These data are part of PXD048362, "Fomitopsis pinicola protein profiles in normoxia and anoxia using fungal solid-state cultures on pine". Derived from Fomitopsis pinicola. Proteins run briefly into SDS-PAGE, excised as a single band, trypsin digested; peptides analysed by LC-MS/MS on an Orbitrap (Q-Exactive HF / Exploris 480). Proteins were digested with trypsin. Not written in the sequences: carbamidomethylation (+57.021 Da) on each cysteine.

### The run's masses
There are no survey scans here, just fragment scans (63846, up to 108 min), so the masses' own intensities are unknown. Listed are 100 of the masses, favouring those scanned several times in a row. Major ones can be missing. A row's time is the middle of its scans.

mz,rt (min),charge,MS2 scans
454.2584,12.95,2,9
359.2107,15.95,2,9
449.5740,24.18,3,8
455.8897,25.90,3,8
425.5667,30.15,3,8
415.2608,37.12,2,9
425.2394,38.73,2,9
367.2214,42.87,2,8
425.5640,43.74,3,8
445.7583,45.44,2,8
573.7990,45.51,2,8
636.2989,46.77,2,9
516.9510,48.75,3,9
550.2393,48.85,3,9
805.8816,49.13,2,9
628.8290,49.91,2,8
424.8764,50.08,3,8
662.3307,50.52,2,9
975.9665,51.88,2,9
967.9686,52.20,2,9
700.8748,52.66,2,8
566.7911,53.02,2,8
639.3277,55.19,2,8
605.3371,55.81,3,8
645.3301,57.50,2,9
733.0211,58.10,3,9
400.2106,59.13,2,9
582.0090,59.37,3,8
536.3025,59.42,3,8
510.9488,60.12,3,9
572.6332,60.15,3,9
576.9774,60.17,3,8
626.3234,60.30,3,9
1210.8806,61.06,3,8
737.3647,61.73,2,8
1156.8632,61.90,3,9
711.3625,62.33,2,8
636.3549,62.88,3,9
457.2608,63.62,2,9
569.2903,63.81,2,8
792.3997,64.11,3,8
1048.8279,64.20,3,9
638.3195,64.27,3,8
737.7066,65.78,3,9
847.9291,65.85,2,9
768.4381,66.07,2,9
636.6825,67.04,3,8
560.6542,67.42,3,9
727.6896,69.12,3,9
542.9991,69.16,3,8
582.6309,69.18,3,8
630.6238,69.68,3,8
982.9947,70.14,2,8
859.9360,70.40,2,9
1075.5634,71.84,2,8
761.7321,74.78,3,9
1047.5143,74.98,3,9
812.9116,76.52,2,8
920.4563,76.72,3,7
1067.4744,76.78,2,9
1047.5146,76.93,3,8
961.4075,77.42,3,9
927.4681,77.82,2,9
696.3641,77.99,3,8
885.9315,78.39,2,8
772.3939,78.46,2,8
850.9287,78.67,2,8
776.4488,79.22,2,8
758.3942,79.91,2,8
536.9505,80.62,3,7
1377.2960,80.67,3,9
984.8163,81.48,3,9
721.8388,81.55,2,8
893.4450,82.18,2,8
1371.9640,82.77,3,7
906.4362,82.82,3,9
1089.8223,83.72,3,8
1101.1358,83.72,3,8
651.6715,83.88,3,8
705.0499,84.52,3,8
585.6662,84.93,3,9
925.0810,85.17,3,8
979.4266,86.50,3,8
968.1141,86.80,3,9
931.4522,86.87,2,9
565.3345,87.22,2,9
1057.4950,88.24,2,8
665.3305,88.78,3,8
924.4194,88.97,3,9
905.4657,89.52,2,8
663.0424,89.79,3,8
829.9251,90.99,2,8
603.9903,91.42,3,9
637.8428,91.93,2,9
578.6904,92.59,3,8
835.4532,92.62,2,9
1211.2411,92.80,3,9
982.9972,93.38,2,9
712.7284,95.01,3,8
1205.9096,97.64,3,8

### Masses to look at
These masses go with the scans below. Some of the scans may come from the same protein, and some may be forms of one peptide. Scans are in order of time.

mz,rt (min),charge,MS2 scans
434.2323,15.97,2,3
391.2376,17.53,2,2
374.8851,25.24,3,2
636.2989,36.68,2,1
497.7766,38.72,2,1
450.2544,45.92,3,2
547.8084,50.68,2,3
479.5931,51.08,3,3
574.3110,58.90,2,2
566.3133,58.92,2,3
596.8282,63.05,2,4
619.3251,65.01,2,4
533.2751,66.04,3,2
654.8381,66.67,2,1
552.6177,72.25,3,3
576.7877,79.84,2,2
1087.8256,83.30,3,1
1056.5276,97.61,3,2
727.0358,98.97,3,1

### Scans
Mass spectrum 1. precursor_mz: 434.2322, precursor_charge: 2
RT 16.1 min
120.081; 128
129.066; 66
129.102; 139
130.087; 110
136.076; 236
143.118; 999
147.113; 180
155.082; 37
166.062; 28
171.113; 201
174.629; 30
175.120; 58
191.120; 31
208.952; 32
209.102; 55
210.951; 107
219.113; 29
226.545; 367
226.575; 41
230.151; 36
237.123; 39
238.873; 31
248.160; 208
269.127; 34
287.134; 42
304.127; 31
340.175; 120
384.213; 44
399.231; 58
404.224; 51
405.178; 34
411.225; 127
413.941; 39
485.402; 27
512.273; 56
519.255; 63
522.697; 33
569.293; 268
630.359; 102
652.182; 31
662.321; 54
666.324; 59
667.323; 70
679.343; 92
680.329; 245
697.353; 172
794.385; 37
Best hit: GLQGTYTK - 99%
Source protein: NAD-binding protein (FOMPIDRAFT_161248, S8EHP8, Fomitopsis schrenkii)
Fragment matches:
120.081; 128 n/a
129.066; 66 n/a
129.102; 139 y1-H2O
130.087; 110 y1-NH3
136.076; 236 Imm-Y
143.118; 999 a2
147.113; 180 y1
155.082; 37 n/a
166.062; 28 n/a
171.113; 201 b2
174.629; 30 n/a
175.120; 58 n/a
191.120; 31 n/a
208.952; 32 n/a
209.102; 55 n/a
210.951; 107 n/a
219.113; 29 n/a
226.545; 367 n/a
226.575; 41 n/a
230.151; 36 y2-H2O
237.123; 39 n/a
238.873; 31 n/a
248.160; 208 y2
269.127; 34 int. QGT-H2O
287.134; 42 int. QGT
304.127; 31 n/a
340.175; 120 y6-H2O++
384.213; 44 n/a
399.231; 58 n/a
404.224; 51 n/a
405.178; 34 n/a
411.225; 127 y3
413.941; 39 n/a
485.402; 27 n/a
512.273; 56 y4
519.255; 63 n/a
522.697; 33 n/a
569.293; 268 y5
630.359; 102 n/a
652.182; 31 n/a
662.321; 54 n/a
666.324; 59 n/a
667.323; 70 n/a
679.343; 92 y6-H2O
680.329; 245 y6-NH3
697.353; 172 y6
794.385; 37 n/a

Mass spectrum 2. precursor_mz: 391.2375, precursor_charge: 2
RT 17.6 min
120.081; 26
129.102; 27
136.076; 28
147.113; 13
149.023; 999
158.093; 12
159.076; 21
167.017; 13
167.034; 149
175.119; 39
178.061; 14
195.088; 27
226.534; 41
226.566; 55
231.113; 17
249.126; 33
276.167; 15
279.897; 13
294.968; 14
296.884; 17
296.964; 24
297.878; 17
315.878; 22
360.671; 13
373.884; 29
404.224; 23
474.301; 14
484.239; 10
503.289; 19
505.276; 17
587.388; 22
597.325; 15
Best hit: GHILSVR - 90%
Source protein: NAD-binding protein (FOMPIDRAFT_161248, S8EHP8, Fomitopsis schrenkii)
Fragment matches:
120.081; 26 n/a
129.102; 27 n/a
136.076; 28 n/a
147.113; 13 n/a
149.023; 999 n/a
158.093; 12 y1-NH3
159.076; 21 n/a
167.017; 13 n/a
167.034; 149 n/a
175.119; 39 y1
178.061; 14 n/a
195.088; 27 b2
226.534; 41 n/a
226.566; 55 n/a
231.113; 17 n/a
249.126; 33 n/a
276.167; 15 n/a
279.897; 13 n/a
294.968; 14 n/a
296.884; 17 n/a
296.964; 24 n/a
297.878; 17 n/a
315.878; 22 n/a
360.671; 13 n/a
373.884; 29 n/a
404.224; 23 n/a
474.301; 14 y4
484.239; 10 n/a
503.289; 19 n/a
505.276; 17 n/a
587.388; 22 y5
597.325; 15 n/a

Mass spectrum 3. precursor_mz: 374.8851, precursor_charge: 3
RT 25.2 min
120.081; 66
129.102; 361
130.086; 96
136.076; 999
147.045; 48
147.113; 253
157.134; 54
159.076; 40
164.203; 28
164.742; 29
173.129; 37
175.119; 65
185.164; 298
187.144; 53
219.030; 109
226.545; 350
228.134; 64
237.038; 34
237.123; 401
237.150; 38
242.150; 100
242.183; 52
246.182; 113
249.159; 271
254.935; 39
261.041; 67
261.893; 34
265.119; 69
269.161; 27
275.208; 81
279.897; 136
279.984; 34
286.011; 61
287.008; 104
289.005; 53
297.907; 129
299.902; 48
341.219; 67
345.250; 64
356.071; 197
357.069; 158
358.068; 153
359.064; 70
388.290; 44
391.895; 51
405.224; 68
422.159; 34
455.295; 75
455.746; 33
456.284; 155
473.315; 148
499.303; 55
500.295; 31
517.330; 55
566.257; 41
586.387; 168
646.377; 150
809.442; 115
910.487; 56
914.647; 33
Best hit: VITYEELKK - 99%
Source protein: Cytochrome b5 heme-binding domain-containing protein (FOMPIDRAFT_1022249, S8EF61, Fomitopsis schrenkii)
Fragment matches:
120.081; 66 n/a
129.102; 361 y1-H2O
130.086; 96 y1-NH3
136.076; 999 Imm-Y
147.045; 48 n/a
147.113; 253 y1
157.134; 54 n/a
159.076; 40 n/a
164.203; 28 n/a
164.742; 29 n/a
173.129; 37 n/a
175.119; 65 n/a
185.164; 298 a2
187.144; 53 n/a
219.030; 109 n/a
226.545; 350 n/a
228.134; 64 n/a
237.038; 34 n/a
237.123; 401 n/a
237.150; 38 n/a
242.150; 100 n/a
242.183; 52 n/a
246.182; 113 n/a
249.159; 271 n/a
254.935; 39 n/a
261.041; 67 n/a
261.893; 34 n/a
265.119; 69 n/a
269.161; 27 n/a
275.208; 81 y2
279.897; 136 n/a
279.984; 34 n/a
286.011; 61 n/a
287.008; 104 n/a
289.005; 53 n/a
297.907; 129 n/a
299.902; 48 n/a
341.219; 67 n/a
345.250; 64 n/a
356.071; 197 n/a
357.069; 158 n/a
358.068; 153 n/a
359.064; 70 n/a
388.290; 44 y3
391.895; 51 n/a
405.224; 68 y6++
422.159; 34 int. YEE
455.295; 75 n/a
455.746; 33 y7++
456.284; 155 n/a
473.315; 148 n/a
499.303; 55 n/a
500.295; 31 n/a
517.330; 55 y4
566.257; 41 n/a
586.387; 168 n/a
646.377; 150 y5
809.442; 115 y6
910.487; 56 y7
914.647; 33 n/a

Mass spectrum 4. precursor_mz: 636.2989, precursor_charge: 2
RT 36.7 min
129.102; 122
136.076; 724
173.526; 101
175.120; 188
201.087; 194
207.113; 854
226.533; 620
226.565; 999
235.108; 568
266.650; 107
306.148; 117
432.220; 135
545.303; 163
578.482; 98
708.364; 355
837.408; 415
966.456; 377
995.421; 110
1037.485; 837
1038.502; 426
Best hit: AYAEEYIQER - 99%
Source protein: DNA repair protein RAD14 (FOMPIDRAFT_1037156, S8E6W2, Fomitopsis schrenkii)
Fragment matches:
129.102; 122 n/a
136.076; 724 Imm-Y
173.526; 101 n/a
175.120; 188 y1
201.087; 194 int. AE
207.113; 854 a2
226.533; 620 n/a
226.565; 999 n/a
235.108; 568 b2
266.650; 107 n/a
306.148; 117 b3
432.220; 135 y3
545.303; 163 y4
578.482; 98 n/a
708.364; 355 y5
837.408; 415 y6
966.456; 377 y7
995.421; 110 n/a
1037.485; 837 y8
1038.502; 426 n/a

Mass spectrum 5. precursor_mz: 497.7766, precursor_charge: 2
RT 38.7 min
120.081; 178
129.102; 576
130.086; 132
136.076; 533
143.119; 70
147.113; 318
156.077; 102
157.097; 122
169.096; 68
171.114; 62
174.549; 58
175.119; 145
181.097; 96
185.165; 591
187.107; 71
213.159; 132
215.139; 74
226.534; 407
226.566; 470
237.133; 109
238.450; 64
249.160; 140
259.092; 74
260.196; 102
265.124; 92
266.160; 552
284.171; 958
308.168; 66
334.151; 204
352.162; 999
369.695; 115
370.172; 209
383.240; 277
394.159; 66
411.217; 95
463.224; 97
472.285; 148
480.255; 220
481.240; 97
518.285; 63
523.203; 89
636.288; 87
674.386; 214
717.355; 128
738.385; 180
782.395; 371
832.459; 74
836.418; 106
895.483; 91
Relative to scan 3, the neutral mass is about 128.09 Da lighter. Shared peaks include that scan's y1. Moved by the same mass: that scan's y3 to 260.196 (y2 here), y5 to 518.285 (y4 here), y7 to 782.395 (y6 here).
Best hit: VITYEELK - 98%
Source protein: Cytochrome b5 heme-binding domain-containing protein (FOMPIDRAFT_1022249, S8EF61, Fomitopsis schrenkii)
Fragment matches:
120.081; 178 n/a
129.102; 576 y1-H2O
130.086; 132 y1-NH3
136.076; 533 Imm-Y
143.119; 70 n/a
147.113; 318 y1
156.077; 102 n/a
157.097; 122 n/a
169.096; 68 n/a
171.114; 62 n/a
174.549; 58 n/a
175.119; 145 n/a
181.097; 96 n/a
185.165; 591 a2
187.107; 71 n/a
213.159; 132 b2
215.139; 74 n/a
226.534; 407 n/a
226.566; 470 n/a
237.133; 109 n/a
238.450; 64 n/a
249.160; 140 n/a
259.092; 74 n/a
260.196; 102 y2
265.124; 92 n/a
266.160; 552 n/a
284.171; 958 n/a
308.168; 66 n/a
334.151; 204 n/a
352.162; 999 n/a
369.695; 115 n/a
370.172; 209 n/a
383.240; 277 n/a
394.159; 66 int. TYE
411.217; 95 n/a
463.224; 97 n/a
472.285; 148 n/a
480.255; 220 n/a
481.240; 97 n/a
518.285; 63 y4
523.203; 89 int. TYEE
636.288; 87 n/a
674.386; 214 n/a
717.355; 128 b6-H2O
738.385; 180 n/a
782.395; 371 y6
832.459; 74 n/a
836.418; 106 n/a
895.483; 91 y7

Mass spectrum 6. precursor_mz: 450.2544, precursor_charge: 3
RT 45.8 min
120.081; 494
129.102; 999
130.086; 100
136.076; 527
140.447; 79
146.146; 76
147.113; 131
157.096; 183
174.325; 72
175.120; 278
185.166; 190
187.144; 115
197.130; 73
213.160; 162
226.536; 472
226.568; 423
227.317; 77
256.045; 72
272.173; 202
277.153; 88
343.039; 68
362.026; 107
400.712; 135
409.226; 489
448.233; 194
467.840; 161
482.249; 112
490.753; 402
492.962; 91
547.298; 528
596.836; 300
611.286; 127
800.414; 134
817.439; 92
Best hit: GVVLYPFQNRR - 99%
Source protein: NAD-binding protein (FOMPIDRAFT_161248, S8EHP8, Fomitopsis schrenkii)
Fragment matches:
120.081; 494 Imm-F
129.102; 999 a2
130.086; 100 n/a
136.076; 527 Imm-Y
140.447; 79 n/a
146.146; 76 n/a
147.113; 131 n/a
157.096; 183 b2
174.325; 72 n/a
175.120; 278 y1
185.166; 190 int. VL-CO
187.144; 115 n/a
197.130; 73 n/a
213.160; 162 int. VL
226.536; 472 n/a
226.568; 423 n/a
227.317; 77 n/a
256.045; 72 n/a
272.173; 202 n/a
277.153; 88 int. LY
343.039; 68 n/a
362.026; 107 n/a
400.712; 135 y6-NH3++
409.226; 489 y6++
448.233; 194 n/a
467.840; 161 n/a
482.249; 112 y7-NH3++
490.753; 402 y7++
492.962; 91 n/a
547.298; 528 y8++
596.836; 300 y9++
611.286; 127 n/a
800.414; 134 y6-NH3
817.439; 92 y6

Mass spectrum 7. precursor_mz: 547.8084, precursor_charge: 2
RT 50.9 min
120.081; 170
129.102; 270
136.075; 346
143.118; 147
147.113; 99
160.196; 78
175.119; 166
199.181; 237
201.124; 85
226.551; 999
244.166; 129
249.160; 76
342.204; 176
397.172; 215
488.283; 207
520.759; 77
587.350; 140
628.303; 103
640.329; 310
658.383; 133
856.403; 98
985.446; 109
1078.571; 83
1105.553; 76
Best hit: LLDLPPSDPK - 85%
Source protein: NAD-binding protein (FOMPIDRAFT_161248, S8EHP8, Fomitopsis schrenkii)
Fragment matches:
120.081; 170 n/a
129.102; 270 y1-H2O
136.075; 346 n/a
143.118; 147 n/a
147.113; 99 y1
160.196; 78 n/a
175.119; 166 n/a
199.181; 237 a2
201.124; 85 n/a
226.551; 999 n/a
244.166; 129 y2
249.160; 76 n/a
342.204; 176 b3
397.172; 215 int. PPSD
488.283; 207 n/a
520.759; 77 n/a
587.350; 140 n/a
628.303; 103 n/a
640.329; 310 y6
658.383; 133 n/a
856.403; 98 n/a
985.446; 109 n/a
1078.571; 83 n/a
1105.553; 76 n/a

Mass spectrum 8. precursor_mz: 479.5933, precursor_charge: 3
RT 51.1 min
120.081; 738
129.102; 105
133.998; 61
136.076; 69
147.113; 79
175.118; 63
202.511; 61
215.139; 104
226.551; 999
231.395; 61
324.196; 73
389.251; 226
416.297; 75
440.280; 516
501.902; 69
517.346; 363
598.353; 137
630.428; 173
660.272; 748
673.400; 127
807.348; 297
Best hit: RWDSDFLTLRK - 99%
Source protein: NAD-binding protein (FOMPIDRAFT_161248, S8EHP8, Fomitopsis schrenkii)
Fragment matches:
120.081; 738 Imm-F
129.102; 105 y1-H2O
133.998; 61 n/a
136.076; 69 n/a
147.113; 79 y1
175.118; 63 n/a
202.511; 61 n/a
215.139; 104 int. LT
226.551; 999 n/a
231.395; 61 n/a
324.196; 73 n/a
389.251; 226 y6++
416.297; 75 y3
440.280; 516 n/a
501.902; 69 n/a
517.346; 363 y4
598.353; 137 n/a
630.428; 173 y5
660.272; 748 b5
673.400; 127 n/a
807.348; 297 b6

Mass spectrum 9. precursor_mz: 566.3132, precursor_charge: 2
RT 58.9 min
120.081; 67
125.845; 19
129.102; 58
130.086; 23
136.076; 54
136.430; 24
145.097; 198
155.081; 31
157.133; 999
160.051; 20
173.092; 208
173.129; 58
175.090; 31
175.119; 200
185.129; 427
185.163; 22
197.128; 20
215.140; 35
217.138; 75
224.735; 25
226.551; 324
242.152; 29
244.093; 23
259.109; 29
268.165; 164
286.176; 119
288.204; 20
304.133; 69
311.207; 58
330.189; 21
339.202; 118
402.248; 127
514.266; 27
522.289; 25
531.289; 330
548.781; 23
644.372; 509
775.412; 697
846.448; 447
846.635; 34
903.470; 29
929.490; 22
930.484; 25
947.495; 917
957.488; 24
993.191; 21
Best hit: AITAMIENIR - 99%
Source protein: NAD-binding protein (FOMPIDRAFT_161248, S8EHP8, Fomitopsis schrenkii)
Fragment matches:
120.081; 67 n/a
125.845; 19 n/a
129.102; 58 n/a
130.086; 23 n/a
136.076; 54 n/a
136.430; 24 n/a
145.097; 198 int. TA-CO
155.081; 31 int. TA-H2O
157.133; 999 a2
160.051; 20 n/a
173.092; 208 int. TA
173.129; 58 n/a
175.090; 31 n/a
175.119; 200 y1
185.129; 427 b2
185.163; 22 n/a
197.128; 20 int. IT-H2O
215.140; 35 int. IT
217.138; 75 n/a
224.735; 25 n/a
226.551; 324 n/a
242.152; 29 n/a
244.093; 23 int. EN
259.109; 29 n/a
268.165; 164 b3-H2O
286.176; 119 b3
288.204; 20 y2
304.133; 69 int. TAM
311.207; 58 n/a
330.189; 21 n/a
339.202; 118 b4-H2O
402.248; 127 y3
514.266; 27 y4-NH3
522.289; 25 n/a
531.289; 330 y4
548.781; 23 n/a
644.372; 509 y5
775.412; 697 y6
846.448; 447 y7
846.635; 34 n/a
903.470; 29 n/a
929.490; 22 y8-H2O
930.484; 25 n/a
947.495; 917 y8
957.488; 24 n/a
993.191; 21 n/a

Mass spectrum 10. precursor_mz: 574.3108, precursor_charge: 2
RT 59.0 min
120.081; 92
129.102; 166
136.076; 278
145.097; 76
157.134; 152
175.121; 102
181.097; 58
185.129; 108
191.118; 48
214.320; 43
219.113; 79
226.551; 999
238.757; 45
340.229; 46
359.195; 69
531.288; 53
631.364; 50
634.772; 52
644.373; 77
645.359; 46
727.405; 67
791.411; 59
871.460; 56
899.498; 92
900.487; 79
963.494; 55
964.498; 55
Against scan 9, this peptide measures about 16.00 Da heavier. Shared peaks include that scan's b2, y1, y4 and y5. Shifted by that mass: scan 9's y6 to 791.411, y8 to 963.494.
Best hit: AITAM[Oxidation]IENIR - 99%
Source protein: NAD-binding protein (FOMPIDRAFT_161248, S8EHP8, Fomitopsis schrenkii)
Fragment matches:
120.081; 92 n/a
129.102; 166 n/a
136.076; 278 n/a
145.097; 76 n/a
157.134; 152 a2
175.121; 102 y1
181.097; 58 n/a
185.129; 108 b2
191.118; 48 n/a
214.320; 43 n/a
219.113; 79 n/a
226.551; 999 n/a
238.757; 45 n/a
340.229; 46 n/a
359.195; 69 n/a
531.288; 53 y4
631.364; 50 n/a
634.772; 52 n/a
644.373; 77 y5
645.359; 46 n/a
727.405; 67 n/a
791.411; 59 y6
871.460; 56 n/a
899.498; 92 y8-CH4SO
900.487; 79 n/a
963.494; 55 y8
964.498; 55 y8 13C

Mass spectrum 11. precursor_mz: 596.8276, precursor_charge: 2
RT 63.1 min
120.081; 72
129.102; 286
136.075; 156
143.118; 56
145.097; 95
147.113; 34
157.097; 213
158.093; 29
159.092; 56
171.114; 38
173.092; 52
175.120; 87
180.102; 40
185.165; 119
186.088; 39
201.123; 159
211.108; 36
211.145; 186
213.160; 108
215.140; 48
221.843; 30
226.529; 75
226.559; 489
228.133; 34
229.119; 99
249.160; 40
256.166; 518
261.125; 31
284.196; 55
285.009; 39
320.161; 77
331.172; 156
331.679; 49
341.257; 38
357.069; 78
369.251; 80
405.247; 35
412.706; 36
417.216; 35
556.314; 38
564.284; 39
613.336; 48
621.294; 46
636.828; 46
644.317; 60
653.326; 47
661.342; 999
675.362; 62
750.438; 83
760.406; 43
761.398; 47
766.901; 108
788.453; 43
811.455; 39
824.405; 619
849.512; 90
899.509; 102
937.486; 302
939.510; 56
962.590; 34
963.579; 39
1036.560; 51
Against scan 6, the neutral mass is about 156.10 Da lighter. The peaks in common include that scan's b2 and y1. Moved by the same mass, divided by the ion's charge: scan 6's y6 to 661.342 (y5 here), y6++ to 331.172 (y5++ here), y7++ to 412.706 (y6++ here).
Best hit: GVVLYPFQNR - 99%
Source protein: NAD-binding protein (FOMPIDRAFT_161248, S8EHP8, Fomitopsis schrenkii)
Fragment matches:
120.081; 72 Imm-F
129.102; 286 a2
136.075; 156 Imm-Y
143.118; 56 n/a
145.097; 95 n/a
147.113; 34 n/a
157.097; 213 b2
158.093; 29 y1-NH3
159.092; 56 n/a
171.114; 38 n/a
173.092; 52 n/a
175.120; 87 y1
180.102; 40 n/a
185.165; 119 int. VL-CO
186.088; 39 n/a
201.123; 159 n/a
211.108; 36 n/a
211.145; 186 n/a
213.160; 108 int. VL
215.140; 48 n/a
221.843; 30 n/a
226.529; 75 n/a
226.559; 489 n/a
228.133; 34 n/a
229.119; 99 n/a
249.160; 40 n/a
256.166; 518 b3
261.125; 31 int. YP
284.196; 55 n/a
285.009; 39 n/a
320.161; 77 n/a
331.172; 156 y5++
331.679; 49 n/a
341.257; 38 a4
357.069; 78 n/a
369.251; 80 b4
405.247; 35 n/a
412.706; 36 y6++
417.216; 35 y3
556.314; 38 n/a
564.284; 39 y4
613.336; 48 n/a
621.294; 46 n/a
636.828; 46 n/a
644.317; 60 y5-NH3
653.326; 47 n/a
661.342; 999 y5
675.362; 62 n/a
750.438; 83 n/a
760.406; 43 n/a
761.398; 47 n/a
766.901; 108 n/a
788.453; 43 n/a
811.455; 39 n/a
824.405; 619 y6
849.512; 90 n/a
899.509; 102 n/a
937.486; 302 y7
939.510; 56 n/a
962.590; 34 n/a
963.579; 39 n/a
1036.560; 51 y8

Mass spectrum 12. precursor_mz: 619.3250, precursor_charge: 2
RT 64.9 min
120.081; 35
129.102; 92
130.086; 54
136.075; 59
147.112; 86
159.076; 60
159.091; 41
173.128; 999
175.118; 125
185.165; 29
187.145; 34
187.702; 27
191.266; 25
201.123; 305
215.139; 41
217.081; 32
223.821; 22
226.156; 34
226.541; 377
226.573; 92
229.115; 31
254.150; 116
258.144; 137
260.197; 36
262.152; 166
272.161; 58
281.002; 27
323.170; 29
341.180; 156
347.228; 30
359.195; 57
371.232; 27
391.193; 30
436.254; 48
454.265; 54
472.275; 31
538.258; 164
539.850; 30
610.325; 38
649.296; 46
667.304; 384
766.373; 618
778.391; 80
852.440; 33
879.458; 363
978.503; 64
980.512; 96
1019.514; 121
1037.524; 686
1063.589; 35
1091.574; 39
Best hit: SLGTLVEFESR - 99%
Source protein: NAD-binding protein (FOMPIDRAFT_161248, S8EHP8, Fomitopsis schrenkii)
Fragment matches:
120.081; 35 Imm-F
129.102; 92 n/a
130.086; 54 n/a
136.075; 59 n/a
147.112; 86 n/a
159.076; 60 int. GT
159.091; 41 n/a
173.128; 999 a2
175.118; 125 y1
185.165; 29 n/a
187.145; 34 int. TL-CO
187.702; 27 n/a
191.266; 25 n/a
201.123; 305 b2
215.139; 41 int. TL
217.081; 32 int. ES
223.821; 22 n/a
226.156; 34 n/a
226.541; 377 n/a
226.573; 92 n/a
229.115; 31 n/a
254.150; 116 int. LGT-H2O
258.144; 137 b3
260.197; 36 n/a
262.152; 166 y2
272.161; 58 int. LGT
281.002; 27 n/a
323.170; 29 n/a
341.180; 156 b4-H2O
347.228; 30 n/a
359.195; 57 b4
371.232; 27 n/a
391.193; 30 y3
436.254; 48 n/a
454.265; 54 b5-H2O
472.275; 31 b5
538.258; 164 y4
539.850; 30 n/a
610.325; 38 prec-H2O++
649.296; 46 y5-H2O
667.304; 384 y5
766.373; 618 y6
778.391; 80 n/a
852.440; 33 n/a
879.458; 363 y7
978.503; 64 n/a
980.512; 96 y8
1019.514; 121 y9-H2O
1037.524; 686 y9
1063.589; 35 n/a
1091.574; 39 n/a

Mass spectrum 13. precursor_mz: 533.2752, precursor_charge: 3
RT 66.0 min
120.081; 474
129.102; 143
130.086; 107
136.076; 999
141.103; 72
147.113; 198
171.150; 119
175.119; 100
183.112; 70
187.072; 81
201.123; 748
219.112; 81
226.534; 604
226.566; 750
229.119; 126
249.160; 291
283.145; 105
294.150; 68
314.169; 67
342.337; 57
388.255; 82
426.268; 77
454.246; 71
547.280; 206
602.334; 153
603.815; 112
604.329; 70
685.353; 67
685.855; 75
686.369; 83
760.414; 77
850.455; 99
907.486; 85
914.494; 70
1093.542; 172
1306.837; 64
Best hit: DLYIGEFEKDGALK - 99%
Source protein: Cytochrome b5 heme-binding domain-containing protein (FOMPIDRAFT_1022249, S8EF61, Fomitopsis schrenkii)
Fragment matches:
120.081; 474 Imm-F
129.102; 143 y1-H2O
130.086; 107 y1-NH3
136.076; 999 Imm-Y
141.103; 72 n/a
147.113; 198 y1
171.150; 119 n/a
175.119; 100 n/a
183.112; 70 n/a
187.072; 81 int. GE
201.123; 748 a2
219.112; 81 n/a
226.534; 604 n/a
226.566; 750 n/a
229.119; 126 b2
249.160; 291 n/a
283.145; 105 n/a
294.150; 68 n/a
314.169; 67 n/a
342.337; 57 n/a
388.255; 82 y4
426.268; 77 n/a
454.246; 71 y8++
547.280; 206 y10++
602.334; 153 n/a
603.815; 112 y11++
604.329; 70 n/a
685.353; 67 y12++
685.855; 75 y12++ 13C
686.369; 83 n/a
760.414; 77 y7
850.455; 99 n/a
907.486; 85 y8
914.494; 70 n/a
1093.542; 172 y10
1306.837; 64 n/a

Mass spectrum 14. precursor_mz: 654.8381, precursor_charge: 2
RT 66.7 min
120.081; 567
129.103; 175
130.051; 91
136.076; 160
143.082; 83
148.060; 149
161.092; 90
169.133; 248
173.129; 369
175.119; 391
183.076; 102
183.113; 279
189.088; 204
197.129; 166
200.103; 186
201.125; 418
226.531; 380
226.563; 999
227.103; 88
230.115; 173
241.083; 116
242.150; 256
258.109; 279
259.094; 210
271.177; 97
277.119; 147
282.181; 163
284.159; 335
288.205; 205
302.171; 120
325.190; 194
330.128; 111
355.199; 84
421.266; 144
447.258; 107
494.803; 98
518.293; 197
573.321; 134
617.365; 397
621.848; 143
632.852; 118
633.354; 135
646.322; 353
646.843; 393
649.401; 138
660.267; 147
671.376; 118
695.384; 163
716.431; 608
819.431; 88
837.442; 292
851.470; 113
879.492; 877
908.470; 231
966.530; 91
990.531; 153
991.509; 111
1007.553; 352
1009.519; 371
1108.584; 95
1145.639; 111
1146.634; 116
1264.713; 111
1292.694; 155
Best hit: RWDSDFLTLR - 90%
Source protein: NAD-binding protein (FOMPIDRAFT_161248, S8EHP8, Fomitopsis schrenkii)
Fragment matches:
120.081; 567 Imm-F
129.103; 175 n/a
130.051; 91 n/a
136.076; 160 n/a
143.082; 83 n/a
148.060; 149 n/a
161.092; 90 n/a
169.133; 248 n/a
173.129; 369 n/a
175.119; 391 y1
183.076; 102 n/a
183.113; 279 n/a
189.088; 204 n/a
197.129; 166 n/a
200.103; 186 n/a
201.125; 418 n/a
226.531; 380 n/a
226.563; 999 n/a
227.103; 88 n/a
230.115; 173 n/a
241.083; 116 n/a
242.150; 256 n/a
258.109; 279 n/a
259.094; 210 n/a
271.177; 97 y2-NH3
277.119; 147 n/a
282.181; 163 n/a
284.159; 335 n/a
288.205; 205 y2
302.171; 120 n/a
325.190; 194 n/a
330.128; 111 n/a
355.199; 84 n/a
421.266; 144 n/a
447.258; 107 n/a
494.803; 98 n/a
518.293; 197 n/a
573.321; 134 n/a
617.365; 397 n/a
621.848; 143 n/a
632.852; 118 n/a
633.354; 135 n/a
646.322; 353 prec-NH3++
646.843; 393 n/a
649.401; 138 y5
660.267; 147 b5
671.376; 118 n/a
695.384; 163 n/a
716.431; 608 n/a
819.431; 88 n/a
837.442; 292 n/a
851.470; 113 y7
879.492; 877 n/a
908.470; 231 n/a
966.530; 91 n/a
990.531; 153 n/a
991.509; 111 n/a
1007.553; 352 n/a
1009.519; 371 n/a
1108.584; 95 n/a
1145.639; 111 n/a
1146.634; 116 n/a
1264.713; 111 n/a
1292.694; 155 n/a

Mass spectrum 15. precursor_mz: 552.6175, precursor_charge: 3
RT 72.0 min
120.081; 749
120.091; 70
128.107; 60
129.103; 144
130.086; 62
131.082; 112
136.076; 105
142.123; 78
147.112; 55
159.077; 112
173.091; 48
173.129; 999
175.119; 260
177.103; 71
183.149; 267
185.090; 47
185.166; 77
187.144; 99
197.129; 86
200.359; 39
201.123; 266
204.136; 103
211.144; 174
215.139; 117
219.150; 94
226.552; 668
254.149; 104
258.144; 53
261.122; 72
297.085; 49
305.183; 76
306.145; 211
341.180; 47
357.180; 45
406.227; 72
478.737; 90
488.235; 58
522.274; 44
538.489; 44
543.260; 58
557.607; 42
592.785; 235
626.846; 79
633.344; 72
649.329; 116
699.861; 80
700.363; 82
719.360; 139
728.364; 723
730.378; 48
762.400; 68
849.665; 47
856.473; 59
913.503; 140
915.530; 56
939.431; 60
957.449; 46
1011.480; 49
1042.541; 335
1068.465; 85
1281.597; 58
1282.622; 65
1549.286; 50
Compared with scan 12, this peptide measures about 418.20 Da heavier. Shared peaks include that scan's b2, b3 and y1.
Best hit: SLGTLVEFESRFDR - 99%
Source protein: NAD-binding protein (FOMPIDRAFT_161248, S8EHP8, Fomitopsis schrenkii)
Fragment matches:
120.081; 749 Imm-F
120.091; 70 n/a
128.107; 60 n/a
129.103; 144 n/a
130.086; 62 n/a
131.082; 112 n/a
136.076; 105 n/a
142.123; 78 n/a
147.112; 55 n/a
159.077; 112 n/a
173.091; 48 n/a
173.129; 999 a2
175.119; 260 y1
177.103; 71 n/a
183.149; 267 n/a
185.090; 47 n/a
185.166; 77 n/a
187.144; 99 int. TL-CO
197.129; 86 int. TL-H2O
200.359; 39 n/a
201.123; 266 b2
204.136; 103 n/a
211.144; 174 n/a
215.139; 117 int. TL
219.150; 94 n/a
226.552; 668 n/a
254.149; 104 n/a
258.144; 53 b3
261.122; 72 n/a
297.085; 49 n/a
305.183; 76 n/a
306.145; 211 n/a
341.180; 47 b4-H2O
357.180; 45 n/a
406.227; 72 n/a
478.737; 90 y7++
488.235; 58 n/a
522.274; 44 n/a
538.489; 44 n/a
543.260; 58 y8++
557.607; 42 n/a
592.785; 235 y9++
626.846; 79 n/a
633.344; 72 n/a
649.329; 116 y10++
699.861; 80 y11++
700.363; 82 y11++ 13C
719.360; 139 y12-H2O++
728.364; 723 y12++
730.378; 48 n/a
762.400; 68 n/a
849.665; 47 n/a
856.473; 59 n/a
913.503; 140 n/a
915.530; 56 n/a
939.431; 60 y7-NH3
957.449; 46 n/a
1011.480; 49 n/a
1042.541; 335 n/a
1068.465; 85 y8-NH3
1281.597; 58 n/a
1282.622; 65 n/a
1549.286; 50 n/a
Likely co-fragmented peptide: SAFVPLEGFNLHVAR [z=3] - b2 159.077, b3 306.145, y7 856.473, y8 913.503, y9 1042.541

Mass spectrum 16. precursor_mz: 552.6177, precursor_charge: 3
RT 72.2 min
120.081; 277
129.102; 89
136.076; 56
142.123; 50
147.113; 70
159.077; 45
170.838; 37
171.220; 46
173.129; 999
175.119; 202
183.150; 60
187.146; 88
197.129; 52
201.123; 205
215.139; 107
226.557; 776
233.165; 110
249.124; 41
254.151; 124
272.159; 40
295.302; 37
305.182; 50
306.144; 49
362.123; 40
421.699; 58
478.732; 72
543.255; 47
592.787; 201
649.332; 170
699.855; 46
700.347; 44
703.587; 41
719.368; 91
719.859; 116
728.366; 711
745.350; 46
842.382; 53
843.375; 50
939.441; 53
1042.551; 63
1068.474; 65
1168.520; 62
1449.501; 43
Same precursor as scan 15 and at about the same time. Recurring here: that scan's b2, y1, y7++, y8++, y9++, y10++, y11++ and y12++.
Best hit: SLGTLVEFESRFDR - 99%
Source protein: NAD-binding protein (FOMPIDRAFT_161248, S8EHP8, Fomitopsis schrenkii)
Fragment matches:
120.081; 277 Imm-F
129.102; 89 n/a
136.076; 56 n/a
142.123; 50 n/a
147.113; 70 n/a
159.077; 45 int. GT
170.838; 37 n/a
171.220; 46 n/a
173.129; 999 a2
175.119; 202 y1
183.150; 60 n/a
187.146; 88 int. TL-CO
197.129; 52 int. TL-H2O
201.123; 205 b2
215.139; 107 int. TL
226.557; 776 n/a
233.165; 110 n/a
249.124; 41 n/a
254.151; 124 int. LGT-H2O
272.159; 40 int. LGT
295.302; 37 n/a
305.182; 50 n/a
306.144; 49 n/a
362.123; 40 n/a
421.699; 58 n/a
478.732; 72 y7++
543.255; 47 y8++
592.787; 201 y9++
649.332; 170 y10++
699.855; 46 y11++
700.347; 44 n/a
703.587; 41 n/a
719.368; 91 n/a
719.859; 116 y12-NH3++
728.366; 711 y12++
745.350; 46 n/a
842.382; 53 n/a
843.375; 50 n/a
939.441; 53 y7-NH3
1042.551; 63 n/a
1068.474; 65 y8-NH3
1168.520; 62 n/a
1449.501; 43 n/a

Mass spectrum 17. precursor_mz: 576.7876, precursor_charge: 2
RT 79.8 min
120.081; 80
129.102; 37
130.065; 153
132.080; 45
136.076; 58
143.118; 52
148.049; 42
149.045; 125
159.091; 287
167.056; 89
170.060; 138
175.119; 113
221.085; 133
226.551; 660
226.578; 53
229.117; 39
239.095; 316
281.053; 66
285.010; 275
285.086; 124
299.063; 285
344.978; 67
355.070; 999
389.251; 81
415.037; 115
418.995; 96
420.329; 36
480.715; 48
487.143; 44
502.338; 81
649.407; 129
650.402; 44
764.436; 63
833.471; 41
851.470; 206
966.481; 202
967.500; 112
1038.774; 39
Relative to scan 14, this peptide measures about 156.10 Da lighter. Shared peaks include scan 14's y1, y5 and y7.
Best hit: WDSDFLTLR - 99%
Source protein: NAD-binding protein (FOMPIDRAFT_161248, S8EHP8, Fomitopsis schrenkii)
Fragment matches:
120.081; 80 Imm-F
129.102; 37 n/a
130.065; 153 n/a
132.080; 45 n/a
136.076; 58 n/a
143.118; 52 n/a
148.049; 42 n/a
149.045; 125 n/a
159.091; 287 Imm-W
167.056; 89 n/a
170.060; 138 n/a
175.119; 113 y1
221.085; 133 n/a
226.551; 660 n/a
226.578; 53 n/a
229.117; 39 n/a
239.095; 316 n/a
281.053; 66 n/a
285.010; 275 n/a
285.086; 124 n/a
299.063; 285 n/a
344.978; 67 n/a
355.070; 999 n/a
389.251; 81 y3
415.037; 115 n/a
418.995; 96 n/a
420.329; 36 n/a
480.715; 48 n/a
487.143; 44 n/a
502.338; 81 y4
649.407; 129 y5
650.402; 44 n/a
764.436; 63 y6
833.471; 41 y7-H2O
851.470; 206 y7
966.481; 202 y8
967.500; 112 n/a
1038.774; 39 n/a

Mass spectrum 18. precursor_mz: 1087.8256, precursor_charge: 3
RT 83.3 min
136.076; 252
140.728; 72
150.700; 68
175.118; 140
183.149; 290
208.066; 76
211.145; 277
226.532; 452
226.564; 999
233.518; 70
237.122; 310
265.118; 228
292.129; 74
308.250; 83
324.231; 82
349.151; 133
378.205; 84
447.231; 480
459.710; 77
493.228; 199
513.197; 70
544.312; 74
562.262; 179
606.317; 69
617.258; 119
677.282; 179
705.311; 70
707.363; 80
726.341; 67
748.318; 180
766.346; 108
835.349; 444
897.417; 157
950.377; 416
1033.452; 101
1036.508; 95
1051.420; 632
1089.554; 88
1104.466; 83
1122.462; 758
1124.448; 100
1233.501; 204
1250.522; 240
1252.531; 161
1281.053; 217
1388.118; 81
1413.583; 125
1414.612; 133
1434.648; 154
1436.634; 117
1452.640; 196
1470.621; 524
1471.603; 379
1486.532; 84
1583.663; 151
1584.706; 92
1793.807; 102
Best hit: no peptide assigned

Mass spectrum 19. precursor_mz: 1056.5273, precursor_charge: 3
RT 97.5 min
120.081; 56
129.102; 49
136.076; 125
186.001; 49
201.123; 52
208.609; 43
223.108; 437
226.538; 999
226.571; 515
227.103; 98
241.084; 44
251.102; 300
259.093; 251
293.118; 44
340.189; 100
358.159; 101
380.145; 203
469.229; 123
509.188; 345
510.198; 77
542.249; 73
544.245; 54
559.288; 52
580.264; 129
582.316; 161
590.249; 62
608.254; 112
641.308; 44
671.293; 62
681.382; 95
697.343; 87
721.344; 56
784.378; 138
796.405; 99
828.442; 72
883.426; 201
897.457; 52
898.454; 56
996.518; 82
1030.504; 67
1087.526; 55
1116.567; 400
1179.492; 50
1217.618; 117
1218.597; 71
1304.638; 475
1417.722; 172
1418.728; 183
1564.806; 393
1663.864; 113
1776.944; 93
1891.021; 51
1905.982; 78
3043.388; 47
Best hit: SYEEVLSDPEIELVFISTPSETHYALAK - 90%
Source protein: NAD-binding protein (FOMPIDRAFT_161248, S8EHP8, Fomitopsis schrenkii)
Fragment matches:
120.081; 56 Imm-F
129.102; 49 y1-H2O
136.076; 125 Imm-Y
186.001; 49 n/a
201.123; 52 y2-NH3
208.609; 43 n/a
223.108; 437 a2
226.538; 999 n/a
226.571; 515 n/a
227.103; 98 int. PE
241.084; 44 n/a
251.102; 300 b2
259.093; 251 int. EE
293.118; 44 n/a
340.189; 100 int. PEI
358.159; 101 int. EEV
380.145; 203 b3
469.229; 123 int. PEIE
509.188; 345 b4
510.198; 77 n/a
542.249; 73 n/a
544.245; 54 n/a
559.288; 52 n/a
580.264; 129 a5
582.316; 161 int. PEIEL
590.249; 62 b5-H2O
608.254; 112 b5
641.308; 44 n/a
671.293; 62 n/a
681.382; 95 int. PEIELV
697.343; 87 n/a
721.344; 56 b6
784.378; 138 n/a
796.405; 99 n/a
828.442; 72 n/a
883.426; 201 n/a
897.457; 52 n/a
898.454; 56 n/a
996.518; 82 n/a
1030.504; 67 n/a
1087.526; 55 n/a
1116.567; 400 y10
1179.492; 50 n/a
1217.618; 117 y11
1218.597; 71 n/a
1304.638; 475 y12
1417.722; 172 y13
1418.728; 183 y13 13C
1564.806; 393 y14
1663.864; 113 y15
1776.944; 93 y16
1891.021; 51 n/a
1905.982; 78 y17
3043.388; 47 n/a

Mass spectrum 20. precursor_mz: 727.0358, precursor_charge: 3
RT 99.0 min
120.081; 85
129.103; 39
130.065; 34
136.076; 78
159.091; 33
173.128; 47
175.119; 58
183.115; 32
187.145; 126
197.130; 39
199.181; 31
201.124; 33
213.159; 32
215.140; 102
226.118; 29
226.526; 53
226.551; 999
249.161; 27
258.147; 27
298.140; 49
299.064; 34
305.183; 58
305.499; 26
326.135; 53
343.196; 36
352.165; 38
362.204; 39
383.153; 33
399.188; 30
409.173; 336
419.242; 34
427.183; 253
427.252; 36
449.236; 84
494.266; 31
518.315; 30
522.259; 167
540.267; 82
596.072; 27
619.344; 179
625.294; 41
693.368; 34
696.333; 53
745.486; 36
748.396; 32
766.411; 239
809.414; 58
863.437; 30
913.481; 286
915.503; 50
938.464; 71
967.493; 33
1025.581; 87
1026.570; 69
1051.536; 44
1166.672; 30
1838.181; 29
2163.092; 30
Best hit: WAESAEVIEIIELAYESAR - 90%
Source protein: NAD-binding protein (FOMPIDRAFT_161248, S8EHP8, Fomitopsis schrenkii)
Fragment matches:
120.081; 85 n/a
129.103; 39 n/a
130.065; 34 n/a
136.076; 78 Imm-Y
159.091; 33 Imm-W
173.128; 47 n/a
175.119; 58 y1
183.115; 32 n/a
187.145; 126 n/a
197.130; 39 n/a
199.181; 31 n/a
201.124; 33 n/a
213.159; 32 n/a
215.140; 102 n/a
226.118; 29 n/a
226.526; 53 n/a
226.551; 999 n/a
249.161; 27 n/a
258.147; 27 n/a
298.140; 49 n/a
299.064; 34 n/a
305.183; 58 n/a
305.499; 26 n/a
326.135; 53 n/a
343.196; 36 n/a
352.165; 38 n/a
362.204; 39 n/a
383.153; 33 n/a
399.188; 30 n/a
409.173; 336 n/a
419.242; 34 n/a
427.183; 253 n/a
427.252; 36 n/a
449.236; 84 n/a
494.266; 31 n/a
518.315; 30 n/a
522.259; 167 n/a
540.267; 82 n/a
596.072; 27 n/a
619.344; 179 n/a
625.294; 41 y5
693.368; 34 n/a
696.333; 53 y6
745.486; 36 n/a
748.396; 32 n/a
766.411; 239 n/a
809.414; 58 y7
863.437; 30 n/a
913.481; 286 n/a
915.503; 50 n/a
938.464; 71 y8
967.493; 33 n/a
1025.581; 87 n/a
1026.570; 69 n/a
1051.536; 44 y9
1166.672; 30 n/a
1838.181; 29 n/a
2163.092; 30 n/a

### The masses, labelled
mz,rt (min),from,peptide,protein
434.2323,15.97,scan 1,GLQGTYTK,NAD-binding protein (S8EHP8)
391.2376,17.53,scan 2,GHILSVR,NAD-binding protein (S8EHP8)
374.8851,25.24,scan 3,VITYEELKK,Cytochrome b5 heme-binding domain-containing protein (S8EF61)
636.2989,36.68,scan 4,AYAEEYIQER,DNA repair protein RAD14 (S8E6W2)
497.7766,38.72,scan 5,VITYEELK,Cytochrome b5 heme-binding domain-containing protein (S8EF61)
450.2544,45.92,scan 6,GVVLYPFQNRR,NAD-binding protein (S8EHP8)
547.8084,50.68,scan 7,LLDLPPSDPK,NAD-binding protein (S8EHP8)
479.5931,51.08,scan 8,RWDSDFLTLRK,NAD-binding protein (S8EHP8)
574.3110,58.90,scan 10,AITAM[Oxidation]IENIR,NAD-binding protein (S8EHP8)
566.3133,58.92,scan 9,AITAMIENIR,NAD-binding protein (S8EHP8)
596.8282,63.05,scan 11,GVVLYPFQNR,NAD-binding protein (S8EHP8)
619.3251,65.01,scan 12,SLGTLVEFESR,NAD-binding protein (S8EHP8)
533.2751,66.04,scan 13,DLYIGEFEKDGALK,Cytochrome b5 heme-binding domain-containing protein (S8EF61)
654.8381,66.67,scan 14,RWDSDFLTLR,NAD-binding protein (S8EHP8)
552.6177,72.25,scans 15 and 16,SLGTLVEFESRFDR,NAD-binding protein (S8EHP8)
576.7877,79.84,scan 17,WDSDFLTLR,NAD-binding protein (S8EHP8)
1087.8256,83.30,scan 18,unknown,-
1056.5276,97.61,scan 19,SYEEVLSDPEIELVFISTPSETHYALAK,NAD-binding protein (S8EHP8)
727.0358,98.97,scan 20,WAESAEVIEIIELAYESAR,NAD-binding protein (S8EHP8)

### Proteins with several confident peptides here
- Scans 1, 2, 6, 7, 8, 9, 10, 11, 12, 14, 15, 16, 17, 19 and 20: 13 peptides of NAD-binding protein (FOMPIDRAFT_161248, S8EHP8, Fomitopsis schrenkii). These scans cover residues 67-94, 127-171, 211-220, 257-263, 273-280 and 359-377 of its 388 residues.
- Scans 3, 5 and 13: 3 peptides of Cytochrome b5 heme-binding domain-containing protein (FOMPIDRAFT_1022249, S8EF61, Fomitopsis schrenkii). These scans cover residues 6-14 and 73-86 of its 134 residues.